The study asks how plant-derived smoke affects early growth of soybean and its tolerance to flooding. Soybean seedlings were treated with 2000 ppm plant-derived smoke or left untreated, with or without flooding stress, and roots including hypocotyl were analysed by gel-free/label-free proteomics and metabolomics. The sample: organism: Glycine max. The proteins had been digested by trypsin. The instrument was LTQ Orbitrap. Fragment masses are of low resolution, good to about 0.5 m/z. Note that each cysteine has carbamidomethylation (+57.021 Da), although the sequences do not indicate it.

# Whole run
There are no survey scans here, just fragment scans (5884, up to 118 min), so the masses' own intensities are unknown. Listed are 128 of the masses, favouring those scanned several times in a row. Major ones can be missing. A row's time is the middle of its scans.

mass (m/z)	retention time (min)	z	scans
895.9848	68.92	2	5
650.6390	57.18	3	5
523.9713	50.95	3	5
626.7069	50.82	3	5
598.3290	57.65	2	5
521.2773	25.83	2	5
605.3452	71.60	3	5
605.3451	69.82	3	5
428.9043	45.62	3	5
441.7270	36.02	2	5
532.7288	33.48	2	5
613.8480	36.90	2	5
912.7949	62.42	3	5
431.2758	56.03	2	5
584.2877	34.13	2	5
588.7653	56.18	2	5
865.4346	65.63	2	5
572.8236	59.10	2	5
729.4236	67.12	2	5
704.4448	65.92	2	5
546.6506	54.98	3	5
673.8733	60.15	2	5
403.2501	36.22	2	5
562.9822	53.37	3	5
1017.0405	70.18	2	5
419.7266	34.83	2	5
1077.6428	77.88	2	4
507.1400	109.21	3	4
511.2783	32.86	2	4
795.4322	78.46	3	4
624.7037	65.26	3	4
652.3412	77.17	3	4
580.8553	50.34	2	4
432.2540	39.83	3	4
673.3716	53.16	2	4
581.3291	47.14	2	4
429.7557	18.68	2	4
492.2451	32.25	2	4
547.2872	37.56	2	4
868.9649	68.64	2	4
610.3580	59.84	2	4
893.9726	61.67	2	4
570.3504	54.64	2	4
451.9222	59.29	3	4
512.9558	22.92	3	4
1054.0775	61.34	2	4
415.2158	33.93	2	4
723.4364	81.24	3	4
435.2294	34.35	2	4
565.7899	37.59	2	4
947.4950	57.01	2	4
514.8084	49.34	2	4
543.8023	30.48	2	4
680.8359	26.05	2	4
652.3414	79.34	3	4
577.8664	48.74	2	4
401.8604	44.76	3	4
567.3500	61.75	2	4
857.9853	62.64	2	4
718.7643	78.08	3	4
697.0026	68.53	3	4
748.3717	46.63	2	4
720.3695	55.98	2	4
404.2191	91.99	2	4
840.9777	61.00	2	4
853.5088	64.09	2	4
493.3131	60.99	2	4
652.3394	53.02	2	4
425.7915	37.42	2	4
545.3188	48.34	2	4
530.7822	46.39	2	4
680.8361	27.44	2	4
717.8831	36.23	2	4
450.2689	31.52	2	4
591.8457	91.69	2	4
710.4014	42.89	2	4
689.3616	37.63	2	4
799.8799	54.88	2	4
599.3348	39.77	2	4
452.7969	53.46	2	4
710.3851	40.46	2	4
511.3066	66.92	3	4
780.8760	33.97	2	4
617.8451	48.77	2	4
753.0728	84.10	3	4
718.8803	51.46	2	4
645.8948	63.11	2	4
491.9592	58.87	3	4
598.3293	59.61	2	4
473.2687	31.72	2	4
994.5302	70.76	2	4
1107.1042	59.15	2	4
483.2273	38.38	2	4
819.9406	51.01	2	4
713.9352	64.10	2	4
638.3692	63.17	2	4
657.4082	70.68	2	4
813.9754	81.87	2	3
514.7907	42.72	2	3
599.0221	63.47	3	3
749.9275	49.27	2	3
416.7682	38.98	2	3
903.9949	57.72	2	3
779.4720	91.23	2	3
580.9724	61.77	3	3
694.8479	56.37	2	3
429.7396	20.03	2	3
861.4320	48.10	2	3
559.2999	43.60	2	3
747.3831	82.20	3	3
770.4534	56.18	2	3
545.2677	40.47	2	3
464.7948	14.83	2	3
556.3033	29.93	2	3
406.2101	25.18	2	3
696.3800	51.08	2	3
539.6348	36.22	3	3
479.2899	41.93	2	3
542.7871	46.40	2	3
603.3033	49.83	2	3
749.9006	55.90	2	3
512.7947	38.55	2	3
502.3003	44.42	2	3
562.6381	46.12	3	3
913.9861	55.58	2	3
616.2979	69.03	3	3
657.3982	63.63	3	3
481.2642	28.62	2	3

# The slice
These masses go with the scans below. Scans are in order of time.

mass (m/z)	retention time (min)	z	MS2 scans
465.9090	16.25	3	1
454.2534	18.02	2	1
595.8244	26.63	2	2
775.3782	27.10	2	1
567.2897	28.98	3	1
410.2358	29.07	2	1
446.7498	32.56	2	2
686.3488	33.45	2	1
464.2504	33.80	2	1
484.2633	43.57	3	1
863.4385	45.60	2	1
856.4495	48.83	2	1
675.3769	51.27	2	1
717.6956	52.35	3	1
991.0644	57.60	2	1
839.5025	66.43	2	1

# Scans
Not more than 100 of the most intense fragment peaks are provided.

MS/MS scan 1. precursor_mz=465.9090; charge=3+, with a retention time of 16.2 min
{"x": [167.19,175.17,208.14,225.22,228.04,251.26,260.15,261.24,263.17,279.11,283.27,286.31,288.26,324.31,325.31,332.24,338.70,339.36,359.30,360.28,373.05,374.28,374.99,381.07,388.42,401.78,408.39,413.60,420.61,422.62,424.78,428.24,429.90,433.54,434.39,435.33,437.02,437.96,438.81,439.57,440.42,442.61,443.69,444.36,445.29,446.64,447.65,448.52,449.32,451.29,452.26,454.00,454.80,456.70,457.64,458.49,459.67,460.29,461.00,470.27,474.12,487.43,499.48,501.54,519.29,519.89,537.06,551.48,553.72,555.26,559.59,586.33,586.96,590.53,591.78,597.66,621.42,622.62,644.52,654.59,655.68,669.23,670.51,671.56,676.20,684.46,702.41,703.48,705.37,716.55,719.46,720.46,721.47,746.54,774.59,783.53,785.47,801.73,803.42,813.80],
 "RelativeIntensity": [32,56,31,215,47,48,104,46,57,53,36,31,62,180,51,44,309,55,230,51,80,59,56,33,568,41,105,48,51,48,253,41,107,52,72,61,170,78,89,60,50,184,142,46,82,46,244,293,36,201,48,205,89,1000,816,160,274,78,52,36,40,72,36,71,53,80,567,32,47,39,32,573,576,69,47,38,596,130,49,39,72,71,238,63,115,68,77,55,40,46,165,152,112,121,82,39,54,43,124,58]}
Possible sequences: {"SHVASGHVYVPSR": "99%"}
Assignments: [(175.17, "y1 +R"), (359.30, "y3 +PS"), (621.42, "y5 +YV"), (537.06, "y10(2+)"), (586.33, "y11(2+) +V"), (437.02, "y12(3+) +H"), (225.22, "b2 +SH"), (324.31, "b3 +V"), (338.70, "b7(2+)"), (388.42, "b8(2+) +V"), (360.28, "y3 M+1"), (622.62, "y5 M+1")]

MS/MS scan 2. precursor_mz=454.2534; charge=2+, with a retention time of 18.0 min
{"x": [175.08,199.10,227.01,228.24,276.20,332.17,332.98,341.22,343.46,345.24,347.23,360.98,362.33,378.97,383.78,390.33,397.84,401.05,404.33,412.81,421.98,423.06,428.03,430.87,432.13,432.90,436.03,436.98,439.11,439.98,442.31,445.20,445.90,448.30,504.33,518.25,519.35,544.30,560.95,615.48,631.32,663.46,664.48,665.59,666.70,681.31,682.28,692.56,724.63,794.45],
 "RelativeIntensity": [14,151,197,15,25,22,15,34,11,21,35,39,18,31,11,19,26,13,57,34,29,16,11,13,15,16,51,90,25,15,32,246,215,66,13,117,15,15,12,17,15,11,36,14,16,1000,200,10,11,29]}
Possible sequences: {"LLYNGATR": "99%"}
Assignments: [(276.20, "y2 +TR"), (347.23, "y3 +A"), (404.33, "y4 +G"), (518.25, "y5 +N"), (681.31, "y6 +Y"), (341.22, "y6(2+)"), (794.45, "y7 +L"), (397.84, "y7(2+)"), (227.01, "b2 +LL"), (332.17, "y6-18(2+)"), (199.10, "a2"), (445.20, "precursor-18(2+)"), (519.35, "y5 M+1"), (682.28, "y6 M+1")]

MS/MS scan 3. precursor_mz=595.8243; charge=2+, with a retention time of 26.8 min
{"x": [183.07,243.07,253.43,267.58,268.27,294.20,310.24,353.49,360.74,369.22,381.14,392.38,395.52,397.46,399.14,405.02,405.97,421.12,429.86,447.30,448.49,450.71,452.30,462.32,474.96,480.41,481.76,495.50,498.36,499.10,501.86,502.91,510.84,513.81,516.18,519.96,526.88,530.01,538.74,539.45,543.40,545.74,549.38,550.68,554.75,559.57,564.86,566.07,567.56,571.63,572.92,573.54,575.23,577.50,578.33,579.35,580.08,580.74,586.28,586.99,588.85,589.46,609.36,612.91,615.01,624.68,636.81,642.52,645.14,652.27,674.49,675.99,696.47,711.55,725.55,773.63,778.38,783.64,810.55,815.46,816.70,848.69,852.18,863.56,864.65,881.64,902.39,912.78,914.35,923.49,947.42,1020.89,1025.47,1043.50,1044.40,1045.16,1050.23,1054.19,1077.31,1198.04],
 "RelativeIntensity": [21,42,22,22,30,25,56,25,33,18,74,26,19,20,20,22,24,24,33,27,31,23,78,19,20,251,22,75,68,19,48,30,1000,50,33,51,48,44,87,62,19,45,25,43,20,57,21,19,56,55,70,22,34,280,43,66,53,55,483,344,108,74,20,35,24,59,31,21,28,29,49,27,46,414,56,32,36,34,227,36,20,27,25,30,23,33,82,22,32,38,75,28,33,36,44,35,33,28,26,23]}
Possible sequences: {"LGPIVSEGQYK": "99%"}
Assignments: [(310.24, "y2 +YK"), (495.50, "y4 +GQ"), (711.55, "y6 +SE"), (810.55, "y7 +V"), (510.84, "y9(2+) +PI"), (268.27, "b3 +LGP"), (480.41, "b5 +IV"), (567.56, "b6 +S"), (696.47, "b7 +E"), (881.64, "b9 +GQ"), (863.56, "b9-18"), (353.49, "a4"), (586.99, "precursor-18(2+)")]

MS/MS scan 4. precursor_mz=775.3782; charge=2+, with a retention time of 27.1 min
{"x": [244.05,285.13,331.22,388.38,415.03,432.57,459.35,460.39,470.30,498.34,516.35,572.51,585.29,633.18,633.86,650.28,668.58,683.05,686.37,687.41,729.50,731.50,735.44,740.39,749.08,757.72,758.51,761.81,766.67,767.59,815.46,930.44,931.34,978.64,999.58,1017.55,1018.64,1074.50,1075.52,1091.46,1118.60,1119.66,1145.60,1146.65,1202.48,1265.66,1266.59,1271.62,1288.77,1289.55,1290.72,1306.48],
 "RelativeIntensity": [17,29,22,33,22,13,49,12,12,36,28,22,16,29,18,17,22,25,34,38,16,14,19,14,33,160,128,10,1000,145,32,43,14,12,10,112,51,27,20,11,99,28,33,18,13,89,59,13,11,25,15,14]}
Possible sequences: {"QGVFTSDQDIAGSPK": "99%"}
Assignments: [(331.22, "y3 +SPK"), (388.38, "y4 +G"), (459.35, "y5 +A"), (572.51, "y6 +I"), (687.41, "y7 +D"), (815.46, "y8 +Q"), (930.44, "y9 +D"), (1017.55, "y10 +S"), (1118.60, "y11 +T"), (1265.66, "y12 +F"), (683.05, "y13(2+) +V"), (285.13, "b3 +QGV"), (516.35, "b5-17"), (1074.50, "b10-17"), (1145.60, "b11-17"), (1289.55, "b13-17"), (766.67, "precursor-18(2+)"), (460.39, "y5 M+1"), (931.34, "y9 M+1"), (1018.64, "y10 M+1"), (1075.52, "b10-17 M+1"), (1119.66, "y11 M+1"), (1146.65, "b11-17 M+1"), (1266.59, "y12 M+1"), (1290.72, "b13-17 M+1")]

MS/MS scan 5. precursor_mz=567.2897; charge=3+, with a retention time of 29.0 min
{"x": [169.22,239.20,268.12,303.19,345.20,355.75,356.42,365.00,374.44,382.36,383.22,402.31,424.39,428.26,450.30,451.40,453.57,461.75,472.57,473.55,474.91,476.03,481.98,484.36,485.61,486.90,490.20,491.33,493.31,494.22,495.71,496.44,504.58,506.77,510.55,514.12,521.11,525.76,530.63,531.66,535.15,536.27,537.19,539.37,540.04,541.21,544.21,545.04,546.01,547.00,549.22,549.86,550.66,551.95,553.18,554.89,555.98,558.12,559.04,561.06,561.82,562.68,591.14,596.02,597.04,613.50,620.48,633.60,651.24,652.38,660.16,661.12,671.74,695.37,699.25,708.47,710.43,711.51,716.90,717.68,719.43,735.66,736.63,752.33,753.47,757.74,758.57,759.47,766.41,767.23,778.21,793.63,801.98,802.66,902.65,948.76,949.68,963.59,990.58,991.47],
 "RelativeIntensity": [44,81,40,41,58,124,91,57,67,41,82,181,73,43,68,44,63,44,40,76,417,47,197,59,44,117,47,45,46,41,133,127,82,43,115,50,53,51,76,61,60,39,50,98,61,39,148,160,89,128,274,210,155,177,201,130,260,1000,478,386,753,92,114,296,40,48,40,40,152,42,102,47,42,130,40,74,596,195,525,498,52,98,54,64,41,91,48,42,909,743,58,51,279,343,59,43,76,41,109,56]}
Possible sequences: {"PAVNQIETHPYFQR": "99%"}
Assignments: [(303.19, "y2 +QR"), (450.30, "y3 +F"), (710.43, "y5 +PY"), (355.75, "y5(2+)"), (474.91, "y7(2+) +TH"), (539.37, "y8(2+) +E"), (596.02, "y9(2+) +I"), (660.16, "y10(2+) +Q"), (716.90, "y11(2+) +N"), (766.41, "y12(2+) +V"), (801.98, "y13(2+) +A"), (169.22, "b2 +PA"), (268.12, "b3 +V"), (382.36, "b4 +N"), (752.33, "b7 +QIE"), (990.58, "b9 +TH"), (495.71, "b9(2+)"), (544.21, "b10(2+) +P"), (486.90, "b9-18(2+)"), (711.51, "y5 M+1"), (991.47, "b9 M+1")]

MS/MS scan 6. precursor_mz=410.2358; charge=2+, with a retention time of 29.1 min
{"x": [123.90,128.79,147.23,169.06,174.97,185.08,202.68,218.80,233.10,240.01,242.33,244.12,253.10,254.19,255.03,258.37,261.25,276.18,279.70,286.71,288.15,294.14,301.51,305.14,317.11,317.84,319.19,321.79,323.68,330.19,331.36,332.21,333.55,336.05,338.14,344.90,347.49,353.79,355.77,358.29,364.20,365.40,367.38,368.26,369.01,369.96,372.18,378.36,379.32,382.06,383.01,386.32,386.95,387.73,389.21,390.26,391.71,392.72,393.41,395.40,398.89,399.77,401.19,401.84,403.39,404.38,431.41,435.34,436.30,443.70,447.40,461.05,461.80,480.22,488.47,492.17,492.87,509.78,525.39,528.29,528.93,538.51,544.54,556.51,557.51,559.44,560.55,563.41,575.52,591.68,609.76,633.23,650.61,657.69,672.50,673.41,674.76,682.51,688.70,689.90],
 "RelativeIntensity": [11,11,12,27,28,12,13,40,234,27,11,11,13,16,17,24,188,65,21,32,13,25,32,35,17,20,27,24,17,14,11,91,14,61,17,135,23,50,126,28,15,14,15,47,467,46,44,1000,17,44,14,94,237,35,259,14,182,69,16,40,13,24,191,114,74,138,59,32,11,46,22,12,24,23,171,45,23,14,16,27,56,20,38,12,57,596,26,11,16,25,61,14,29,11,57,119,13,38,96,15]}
Possible sequences: {"M[+15.9949]LAVLEK": "99%"}
Assignments: [(276.18, "y2 +EK"), (389.21, "y3 +L"), (488.47, "y4 +V"), (559.44, "y5 +A"), (672.50, "y6 +L"), (261.25, "b2 +M[+15.9949]L"), (332.21, "b3 +A"), (431.41, "b4 +V"), (673.41, "b6 +LE"), (233.10, "a2"), (401.19, "precursor-18(2+)"), (390.26, "y3 M+1"), (560.55, "y5 M+1")]

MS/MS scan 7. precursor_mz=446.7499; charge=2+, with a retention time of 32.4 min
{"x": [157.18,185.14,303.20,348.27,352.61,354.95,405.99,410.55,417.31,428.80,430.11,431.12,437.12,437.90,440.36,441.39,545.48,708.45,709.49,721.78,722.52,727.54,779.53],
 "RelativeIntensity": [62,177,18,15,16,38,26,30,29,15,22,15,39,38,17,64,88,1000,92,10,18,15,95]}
Possible sequences: {"IAYKPPGF": "99%"}
Assignments: [(417.31, "y4"), (545.48, "y5 +K"), (708.45, "y6 +Y"), (354.95, "y6(2+)"), (779.53, "y7 +A"), (185.14, "b2 +IA"), (348.27, "b3 +Y"), (727.54, "b7"), (157.18, "a2")]

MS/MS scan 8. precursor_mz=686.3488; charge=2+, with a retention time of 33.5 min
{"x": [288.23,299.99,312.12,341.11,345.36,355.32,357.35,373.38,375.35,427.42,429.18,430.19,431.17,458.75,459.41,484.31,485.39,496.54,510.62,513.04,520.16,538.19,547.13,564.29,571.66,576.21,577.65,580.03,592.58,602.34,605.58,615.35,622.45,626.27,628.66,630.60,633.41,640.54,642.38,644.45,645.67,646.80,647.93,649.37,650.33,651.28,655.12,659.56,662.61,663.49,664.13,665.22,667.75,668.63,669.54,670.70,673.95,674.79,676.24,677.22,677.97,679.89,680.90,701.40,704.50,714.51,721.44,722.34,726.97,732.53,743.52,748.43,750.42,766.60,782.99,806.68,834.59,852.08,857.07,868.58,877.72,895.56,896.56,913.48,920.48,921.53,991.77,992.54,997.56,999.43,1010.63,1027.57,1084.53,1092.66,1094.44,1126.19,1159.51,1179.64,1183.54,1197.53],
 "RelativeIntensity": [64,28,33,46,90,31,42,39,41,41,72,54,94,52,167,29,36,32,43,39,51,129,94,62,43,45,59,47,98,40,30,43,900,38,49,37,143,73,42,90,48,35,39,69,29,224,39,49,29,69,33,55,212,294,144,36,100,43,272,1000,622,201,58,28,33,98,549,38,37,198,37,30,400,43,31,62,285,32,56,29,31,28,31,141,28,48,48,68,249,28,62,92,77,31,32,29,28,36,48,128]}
Possible sequences: {"TSGEYLVYNGIR": "99%"}
Assignments: [(288.23, "y2 +IR"), (345.36, "y3 +G"), (459.41, "y4 +N"), (622.45, "y5 +Y"), (721.44, "y6 +V"), (834.59, "y7 +L"), (997.56, "y8 +Y"), (592.58, "y10(2+) +GE"), (375.35, "b4"), (538.19, "b5 +Y"), (651.28, "b6 +L"), (750.42, "b7 +V"), (913.48, "b8 +Y"), (1027.57, "b9 +N"), (1084.53, "b10 +G"), (1197.53, "b11 +I"), (520.16, "b5-18"), (633.41, "b6-18"), (732.53, "b7-18"), (895.56, "b8-18"), (1179.64, "b11-18"), (677.22, "precursor-18(2+)"), (722.34, "y6 M+1")]

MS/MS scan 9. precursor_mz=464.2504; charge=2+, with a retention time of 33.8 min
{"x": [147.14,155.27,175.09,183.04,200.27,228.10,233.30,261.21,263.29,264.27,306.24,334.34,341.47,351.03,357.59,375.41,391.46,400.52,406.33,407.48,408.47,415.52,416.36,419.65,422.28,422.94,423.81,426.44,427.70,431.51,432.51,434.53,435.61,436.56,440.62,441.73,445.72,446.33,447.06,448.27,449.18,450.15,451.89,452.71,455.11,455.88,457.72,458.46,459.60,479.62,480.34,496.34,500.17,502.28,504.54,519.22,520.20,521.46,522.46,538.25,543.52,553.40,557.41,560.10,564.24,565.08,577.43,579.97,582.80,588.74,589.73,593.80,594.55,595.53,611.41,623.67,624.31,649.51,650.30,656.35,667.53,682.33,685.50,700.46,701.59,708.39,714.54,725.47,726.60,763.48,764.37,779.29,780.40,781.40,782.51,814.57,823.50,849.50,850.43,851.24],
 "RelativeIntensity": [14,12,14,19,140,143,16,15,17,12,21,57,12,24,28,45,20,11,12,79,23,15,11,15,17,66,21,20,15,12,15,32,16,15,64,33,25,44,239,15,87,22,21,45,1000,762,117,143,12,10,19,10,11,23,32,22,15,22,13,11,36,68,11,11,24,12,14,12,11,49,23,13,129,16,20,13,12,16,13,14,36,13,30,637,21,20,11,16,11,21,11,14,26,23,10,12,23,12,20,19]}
Possible sequences: no peptide assigned

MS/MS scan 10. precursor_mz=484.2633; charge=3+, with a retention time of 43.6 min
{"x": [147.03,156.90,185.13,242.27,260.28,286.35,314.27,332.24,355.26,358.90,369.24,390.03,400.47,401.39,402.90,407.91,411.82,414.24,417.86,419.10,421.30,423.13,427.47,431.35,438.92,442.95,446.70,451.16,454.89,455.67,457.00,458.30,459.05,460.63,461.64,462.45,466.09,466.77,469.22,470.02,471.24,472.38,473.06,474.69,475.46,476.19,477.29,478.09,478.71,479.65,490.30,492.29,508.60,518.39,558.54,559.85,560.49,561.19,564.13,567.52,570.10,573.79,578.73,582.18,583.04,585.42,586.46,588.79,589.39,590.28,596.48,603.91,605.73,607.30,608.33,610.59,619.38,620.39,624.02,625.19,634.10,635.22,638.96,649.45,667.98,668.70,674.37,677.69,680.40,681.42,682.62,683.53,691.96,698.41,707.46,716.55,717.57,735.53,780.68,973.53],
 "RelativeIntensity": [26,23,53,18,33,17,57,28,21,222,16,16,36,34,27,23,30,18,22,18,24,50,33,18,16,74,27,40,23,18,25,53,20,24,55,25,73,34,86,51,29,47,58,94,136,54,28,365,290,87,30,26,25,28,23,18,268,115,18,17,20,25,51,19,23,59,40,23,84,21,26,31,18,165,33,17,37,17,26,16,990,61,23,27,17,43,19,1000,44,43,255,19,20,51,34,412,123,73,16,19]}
Possible sequences: {"PSFFGAKPEMVIK": "99%"}
Assignments: [(260.28, "y2 +IK"), (490.30, "y4 +MV"), (619.38, "y5 +E"), (716.55, "y6 +P"), (358.90, "y6(2+)"), (560.49, "y10(2+)"), (634.10, "y11(2+) +F"), (677.69, "y12(2+) +S"), (185.13, "b2 +PS"), (332.24, "b3 +F"), (607.30, "b6 +FGA"), (735.53, "b7 +K"), (518.39, "b5-18"), (589.39, "b6-18"), (478.71, "precursor-18(3+)"), (590.28, "b6-18 M+1"), (608.33, "b6 M+1"), (620.39, "y5 M+1"), (717.57, "y6 M+1")]

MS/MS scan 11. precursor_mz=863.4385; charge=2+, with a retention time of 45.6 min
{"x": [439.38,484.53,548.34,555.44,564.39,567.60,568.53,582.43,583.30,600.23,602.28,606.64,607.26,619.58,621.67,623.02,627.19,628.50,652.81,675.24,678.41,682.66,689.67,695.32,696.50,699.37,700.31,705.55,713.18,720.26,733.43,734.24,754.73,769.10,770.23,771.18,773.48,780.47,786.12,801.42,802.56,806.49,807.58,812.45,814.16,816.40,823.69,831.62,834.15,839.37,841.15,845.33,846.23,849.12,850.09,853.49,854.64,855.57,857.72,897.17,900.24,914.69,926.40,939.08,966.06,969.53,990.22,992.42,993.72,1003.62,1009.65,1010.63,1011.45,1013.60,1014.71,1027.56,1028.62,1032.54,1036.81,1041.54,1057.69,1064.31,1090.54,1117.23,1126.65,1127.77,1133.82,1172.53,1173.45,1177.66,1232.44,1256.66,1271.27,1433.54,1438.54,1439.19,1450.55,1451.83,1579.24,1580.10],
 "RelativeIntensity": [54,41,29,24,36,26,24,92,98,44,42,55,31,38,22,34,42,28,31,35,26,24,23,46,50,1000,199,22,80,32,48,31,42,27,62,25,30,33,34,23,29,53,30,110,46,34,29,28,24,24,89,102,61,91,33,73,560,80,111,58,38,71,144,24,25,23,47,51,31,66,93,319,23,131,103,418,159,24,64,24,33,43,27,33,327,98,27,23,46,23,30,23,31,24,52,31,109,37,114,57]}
Possible sequences: {"GIDNTVLSNIPYYEK": "99%"}
Assignments: [(439.38, "y3 +YEK"), (602.28, "y4 +Y"), (699.37, "y5 +P"), (812.45, "y6 +I"), (926.40, "y7 +N"), (1013.60, "y8 +S"), (1126.65, "y9 +L"), (600.23, "b6"), (713.18, "b7 +L"), (1027.56, "b10 +SNI"), (1450.55, "b13 +PYY"), (582.43, "b6-18"), (583.30, "b6-17"), (695.32, "b7-18"), (1009.65, "b10-18"), (1010.63, "b10-17"), (854.64, "precursor-18(2+)"), (700.31, "y5 M+1"), (1011.45, "b10-17 M+1"), (1014.71, "y8 M+1"), (1028.62, "b10 M+1"), (1127.77, "y9 M+1")]

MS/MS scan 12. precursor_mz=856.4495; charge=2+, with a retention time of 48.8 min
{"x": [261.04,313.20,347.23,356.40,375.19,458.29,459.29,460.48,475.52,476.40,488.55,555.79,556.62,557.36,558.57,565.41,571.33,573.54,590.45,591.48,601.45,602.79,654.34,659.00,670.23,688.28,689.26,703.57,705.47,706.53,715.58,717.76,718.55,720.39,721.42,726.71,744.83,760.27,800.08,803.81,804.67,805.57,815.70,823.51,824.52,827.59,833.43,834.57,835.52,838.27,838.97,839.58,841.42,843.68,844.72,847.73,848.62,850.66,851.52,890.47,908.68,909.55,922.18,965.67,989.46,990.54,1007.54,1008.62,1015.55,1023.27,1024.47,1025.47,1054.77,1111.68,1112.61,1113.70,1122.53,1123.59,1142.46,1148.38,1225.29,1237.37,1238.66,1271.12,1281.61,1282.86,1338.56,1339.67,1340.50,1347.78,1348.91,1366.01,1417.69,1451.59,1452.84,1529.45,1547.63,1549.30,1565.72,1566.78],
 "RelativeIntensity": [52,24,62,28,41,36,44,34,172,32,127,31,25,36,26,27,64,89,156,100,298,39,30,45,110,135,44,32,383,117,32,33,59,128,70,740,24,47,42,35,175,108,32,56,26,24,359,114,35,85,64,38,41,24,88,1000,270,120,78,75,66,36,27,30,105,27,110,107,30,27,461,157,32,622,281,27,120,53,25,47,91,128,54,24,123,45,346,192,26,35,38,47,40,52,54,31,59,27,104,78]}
Possible sequences: {"LFIGGLSYGVDDQSLK": "99%"}
Assignments: [(347.23, "y3 +SLK"), (475.52, "y4 +Q"), (590.45, "y5 +D"), (705.47, "y6 +D"), (804.67, "y7 +V"), (1024.47, "y9 +YG"), (1111.68, "y10 +S"), (1281.61, "y12 +GL"), (1338.56, "y13 +G"), (726.71, "y14(2+) +I"), (488.55, "b5"), (601.45, "b6 +L"), (908.68, "b9 +SYG"), (1007.54, "b10 +V"), (1122.53, "b11 +D"), (1452.84, "b14 +DQS"), (1565.72, "b15 +L"), (458.29, "y4-17"), (356.40, "b3-18"), (833.43, "b8-18"), (890.47, "b9-18"), (989.46, "b10-18"), (1347.78, "b13-18"), (573.54, "a6"), (823.51, "a8"), (670.23, "b7-18 or y13(2+)"), (688.28, "b7 or y6-17"), (847.73, "precursor-18(2+)"), (476.40, "y4 M+1"), (706.53, "y6 M+1"), (805.57, "y7 M+1"), (834.57, "b8-18 M+1"), (909.55, "b9 M+1"), (990.54, "b10-18 M+1"), (1025.47, "y9 M+1"), (1112.61, "y10 M+1"), (1123.59, "b11 M+1"), (1339.67, "y13 M+1"), (1566.78, "b15 M+1")]

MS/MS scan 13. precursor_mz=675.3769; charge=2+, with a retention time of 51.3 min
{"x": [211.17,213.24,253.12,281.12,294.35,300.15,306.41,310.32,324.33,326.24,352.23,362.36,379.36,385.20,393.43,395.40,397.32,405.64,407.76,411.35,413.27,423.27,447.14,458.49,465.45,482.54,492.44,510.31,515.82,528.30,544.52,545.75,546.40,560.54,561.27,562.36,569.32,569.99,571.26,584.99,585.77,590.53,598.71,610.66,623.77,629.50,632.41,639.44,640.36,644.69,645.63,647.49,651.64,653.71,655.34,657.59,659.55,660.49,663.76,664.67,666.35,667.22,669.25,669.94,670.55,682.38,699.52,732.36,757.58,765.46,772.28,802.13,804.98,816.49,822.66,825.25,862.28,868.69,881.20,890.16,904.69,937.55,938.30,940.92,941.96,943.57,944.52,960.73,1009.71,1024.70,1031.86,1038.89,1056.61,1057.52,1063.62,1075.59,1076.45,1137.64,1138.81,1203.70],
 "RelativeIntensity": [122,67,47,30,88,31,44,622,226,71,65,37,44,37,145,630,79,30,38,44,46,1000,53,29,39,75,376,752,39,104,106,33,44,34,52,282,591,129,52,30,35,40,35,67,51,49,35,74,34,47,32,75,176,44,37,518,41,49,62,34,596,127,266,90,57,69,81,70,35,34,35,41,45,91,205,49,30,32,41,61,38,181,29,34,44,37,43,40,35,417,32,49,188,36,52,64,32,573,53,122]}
Possible sequences: {"LVISDGNPFLFK": "99%"}
Assignments: [(294.35, "y2 +FK"), (651.64, "y5 +PFL"), (765.46, "y6 +N"), (822.66, "y7 +G"), (937.55, "y8 +D"), (1024.70, "y9 +S"), (1137.64, "y10 +I"), (569.32, "y10(2+)"), (213.24, "b2 +LV"), (326.24, "b3 +I"), (413.27, "b4 +S"), (528.30, "b5 +D"), (699.52, "b7 +GN"), (943.57, "b9 +PF"), (1056.61, "b10 +L"), (1203.70, "b11 +F"), (395.40, "b4-18"), (510.31, "b5-18"), (682.38, "b7-17"), (666.35, "precursor-18(2+)"), (1057.52, "b10 M+1"), (1138.81, "y10 M+1")]

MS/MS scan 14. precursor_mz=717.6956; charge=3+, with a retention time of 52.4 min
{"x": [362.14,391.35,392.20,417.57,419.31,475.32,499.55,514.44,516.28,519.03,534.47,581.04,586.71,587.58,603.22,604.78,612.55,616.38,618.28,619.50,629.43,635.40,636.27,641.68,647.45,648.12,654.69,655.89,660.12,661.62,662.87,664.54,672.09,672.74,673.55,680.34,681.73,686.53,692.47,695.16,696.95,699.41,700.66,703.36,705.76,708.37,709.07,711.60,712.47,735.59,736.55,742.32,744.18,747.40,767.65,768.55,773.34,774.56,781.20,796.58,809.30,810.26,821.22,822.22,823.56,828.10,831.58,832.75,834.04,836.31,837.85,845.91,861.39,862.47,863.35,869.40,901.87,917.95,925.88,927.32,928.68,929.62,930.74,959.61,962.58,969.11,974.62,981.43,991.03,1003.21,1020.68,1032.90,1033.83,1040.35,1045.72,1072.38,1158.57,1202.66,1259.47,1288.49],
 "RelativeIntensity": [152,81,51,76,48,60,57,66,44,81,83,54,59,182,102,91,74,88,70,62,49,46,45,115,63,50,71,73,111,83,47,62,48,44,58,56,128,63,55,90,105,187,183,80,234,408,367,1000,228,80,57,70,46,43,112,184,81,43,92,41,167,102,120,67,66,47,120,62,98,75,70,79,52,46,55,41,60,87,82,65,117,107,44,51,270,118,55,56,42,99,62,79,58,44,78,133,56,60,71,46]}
Possible sequences: {"VAQWMLQAPGATSYIGCIGK": "99%"}
Assignments: [(534.47, "y5"), (647.45, "y6 +I"), (768.55, "y15(2+)"), (834.04, "y16(2+) +M"), (991.03, "y18(2+) +QW"), (616.38, "b5"), (809.30, "b15(2+)"), (1003.21, "b19(2+)"), (917.95, "b17(2+) or y17-18(2+)")]

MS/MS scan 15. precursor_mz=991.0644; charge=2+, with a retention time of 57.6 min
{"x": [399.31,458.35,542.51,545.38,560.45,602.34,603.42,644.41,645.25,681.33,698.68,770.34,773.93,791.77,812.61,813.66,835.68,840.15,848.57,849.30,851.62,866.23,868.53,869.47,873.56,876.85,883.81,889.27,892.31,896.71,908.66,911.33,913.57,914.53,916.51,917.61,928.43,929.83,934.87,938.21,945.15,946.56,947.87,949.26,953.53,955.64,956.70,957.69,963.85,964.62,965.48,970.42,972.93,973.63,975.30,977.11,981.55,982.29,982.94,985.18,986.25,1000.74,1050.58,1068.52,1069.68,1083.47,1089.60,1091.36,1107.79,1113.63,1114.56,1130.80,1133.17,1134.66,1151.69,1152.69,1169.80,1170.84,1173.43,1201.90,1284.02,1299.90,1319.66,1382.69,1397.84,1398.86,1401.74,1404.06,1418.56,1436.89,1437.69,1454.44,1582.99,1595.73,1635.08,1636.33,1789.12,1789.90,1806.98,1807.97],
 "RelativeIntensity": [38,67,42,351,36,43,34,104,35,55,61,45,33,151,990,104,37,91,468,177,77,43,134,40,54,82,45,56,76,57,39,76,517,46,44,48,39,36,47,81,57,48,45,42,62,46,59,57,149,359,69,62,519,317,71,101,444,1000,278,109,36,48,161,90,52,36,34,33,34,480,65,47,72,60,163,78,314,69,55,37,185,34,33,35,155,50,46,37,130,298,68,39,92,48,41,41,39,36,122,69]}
Possible sequences: {"VWIGQNGLLSTPAVSAVIR": "99%"}
Assignments: [(458.35, "y4"), (545.38, "y5 +S"), (644.41, "y6 +V"), (812.61, "y8 +PA"), (913.57, "y9 +T"), (1000.74, "y10 +S"), (1113.63, "y11 +L"), (1284.02, "y13 +GL"), (1397.84, "y14 +N"), (1582.99, "y16 +GQ"), (848.57, "y17(2+) +I"), (399.31, "b3 +VWI"), (868.53, "b8"), (981.55, "b9 +L"), (1068.52, "b10 +S"), (1169.80, "b11 +T"), (1436.89, "b14 +PAV"), (1806.98, "b18"), (681.33, "b6-17"), (851.62, "b8-17"), (964.62, "b9-17"), (1050.58, "b10-18"), (1151.69, "b11-18"), (1319.66, "b13-18"), (1789.12, "b18-18"), (982.29, "precursor-18(2+)"), (982.94, "precursor-17(2+)"), (645.25, "y6 M+1"), (813.66, "y8 M+1"), (869.47, "b8 M+1"), (914.53, "y9 M+1"), (965.48, "b9-17 M+1"), (1069.68, "b10 M+1"), (1114.56, "y11 M+1"), (1170.84, "b11 M+1"), (1398.86, "y14 M+1"), (1437.69, "b14 M+1"), (1807.97, "b18 M+1")]

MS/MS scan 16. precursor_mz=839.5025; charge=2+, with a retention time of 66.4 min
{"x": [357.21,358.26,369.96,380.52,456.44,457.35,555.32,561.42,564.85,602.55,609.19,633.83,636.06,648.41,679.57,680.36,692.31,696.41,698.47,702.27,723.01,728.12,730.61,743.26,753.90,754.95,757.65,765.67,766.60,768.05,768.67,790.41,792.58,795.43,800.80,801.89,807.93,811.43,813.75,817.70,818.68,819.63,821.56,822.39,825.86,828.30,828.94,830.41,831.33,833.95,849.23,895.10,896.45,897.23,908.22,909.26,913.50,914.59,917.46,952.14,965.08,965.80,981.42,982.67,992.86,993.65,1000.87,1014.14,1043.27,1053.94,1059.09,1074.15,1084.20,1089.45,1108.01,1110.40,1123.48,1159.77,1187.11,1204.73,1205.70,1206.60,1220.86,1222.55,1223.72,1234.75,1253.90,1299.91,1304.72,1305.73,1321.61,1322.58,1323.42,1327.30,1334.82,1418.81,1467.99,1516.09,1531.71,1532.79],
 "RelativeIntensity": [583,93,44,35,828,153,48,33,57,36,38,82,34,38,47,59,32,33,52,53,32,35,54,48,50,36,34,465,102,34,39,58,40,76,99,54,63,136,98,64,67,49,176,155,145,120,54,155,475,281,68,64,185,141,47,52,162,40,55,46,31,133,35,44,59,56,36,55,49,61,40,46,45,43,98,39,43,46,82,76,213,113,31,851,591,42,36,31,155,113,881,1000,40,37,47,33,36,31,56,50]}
Possible sequences: {"VNMILDNLPLVVPIK": "99%"}
Assignments: [(357.21, "y3 +PIK"), (456.44, "y4 +V"), (555.32, "y5 +V"), (765.67, "y7 +PL"), (1220.86, "y11"), (913.50, "b8"), (1123.48, "b10 +PL"), (1222.55, "b11 +V"), (1321.61, "b12 +V"), (1418.81, "b13 +P"), (896.45, "b8-17"), (1204.73, "b11-18"), (1205.70, "b11-17"), (1304.72, "b12-17"), (830.41, "precursor-18(2+)"), (831.33, "precursor-17(2+)"), (358.26, "y3 M+1"), (457.35, "y4 M+1"), (766.60, "y7 M+1"), (914.59, "b8 M+1"), (1206.60, "b11-17 M+1"), (1223.72, "b11 M+1"), (1305.73, "b12-17 M+1")]

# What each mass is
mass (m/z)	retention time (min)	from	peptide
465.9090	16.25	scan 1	SHVASGHVYVPSR
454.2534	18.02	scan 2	LLYNGATR
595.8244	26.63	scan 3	LGPIVSEGQYK
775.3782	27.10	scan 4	QGVFTSDQDIAGSPK
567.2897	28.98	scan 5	PAVNQIETHPYFQR
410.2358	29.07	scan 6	M[+15.9949]LAVLEK
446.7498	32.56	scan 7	IAYKPPGF
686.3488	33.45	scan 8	TSGEYLVYNGIR
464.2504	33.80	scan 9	unknown
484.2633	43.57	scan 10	PSFFGAKPEMVIK
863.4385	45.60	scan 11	GIDNTVLSNIPYYEK
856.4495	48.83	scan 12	LFIGGLSYGVDDQSLK
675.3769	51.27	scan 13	LVISDGNPFLFK
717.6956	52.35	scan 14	VAQWMLQAPGATSYIGCIGK
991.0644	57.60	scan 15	VWIGQNGLLSTPAVSAVIR
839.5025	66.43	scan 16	VNMILDNLPLVVPIK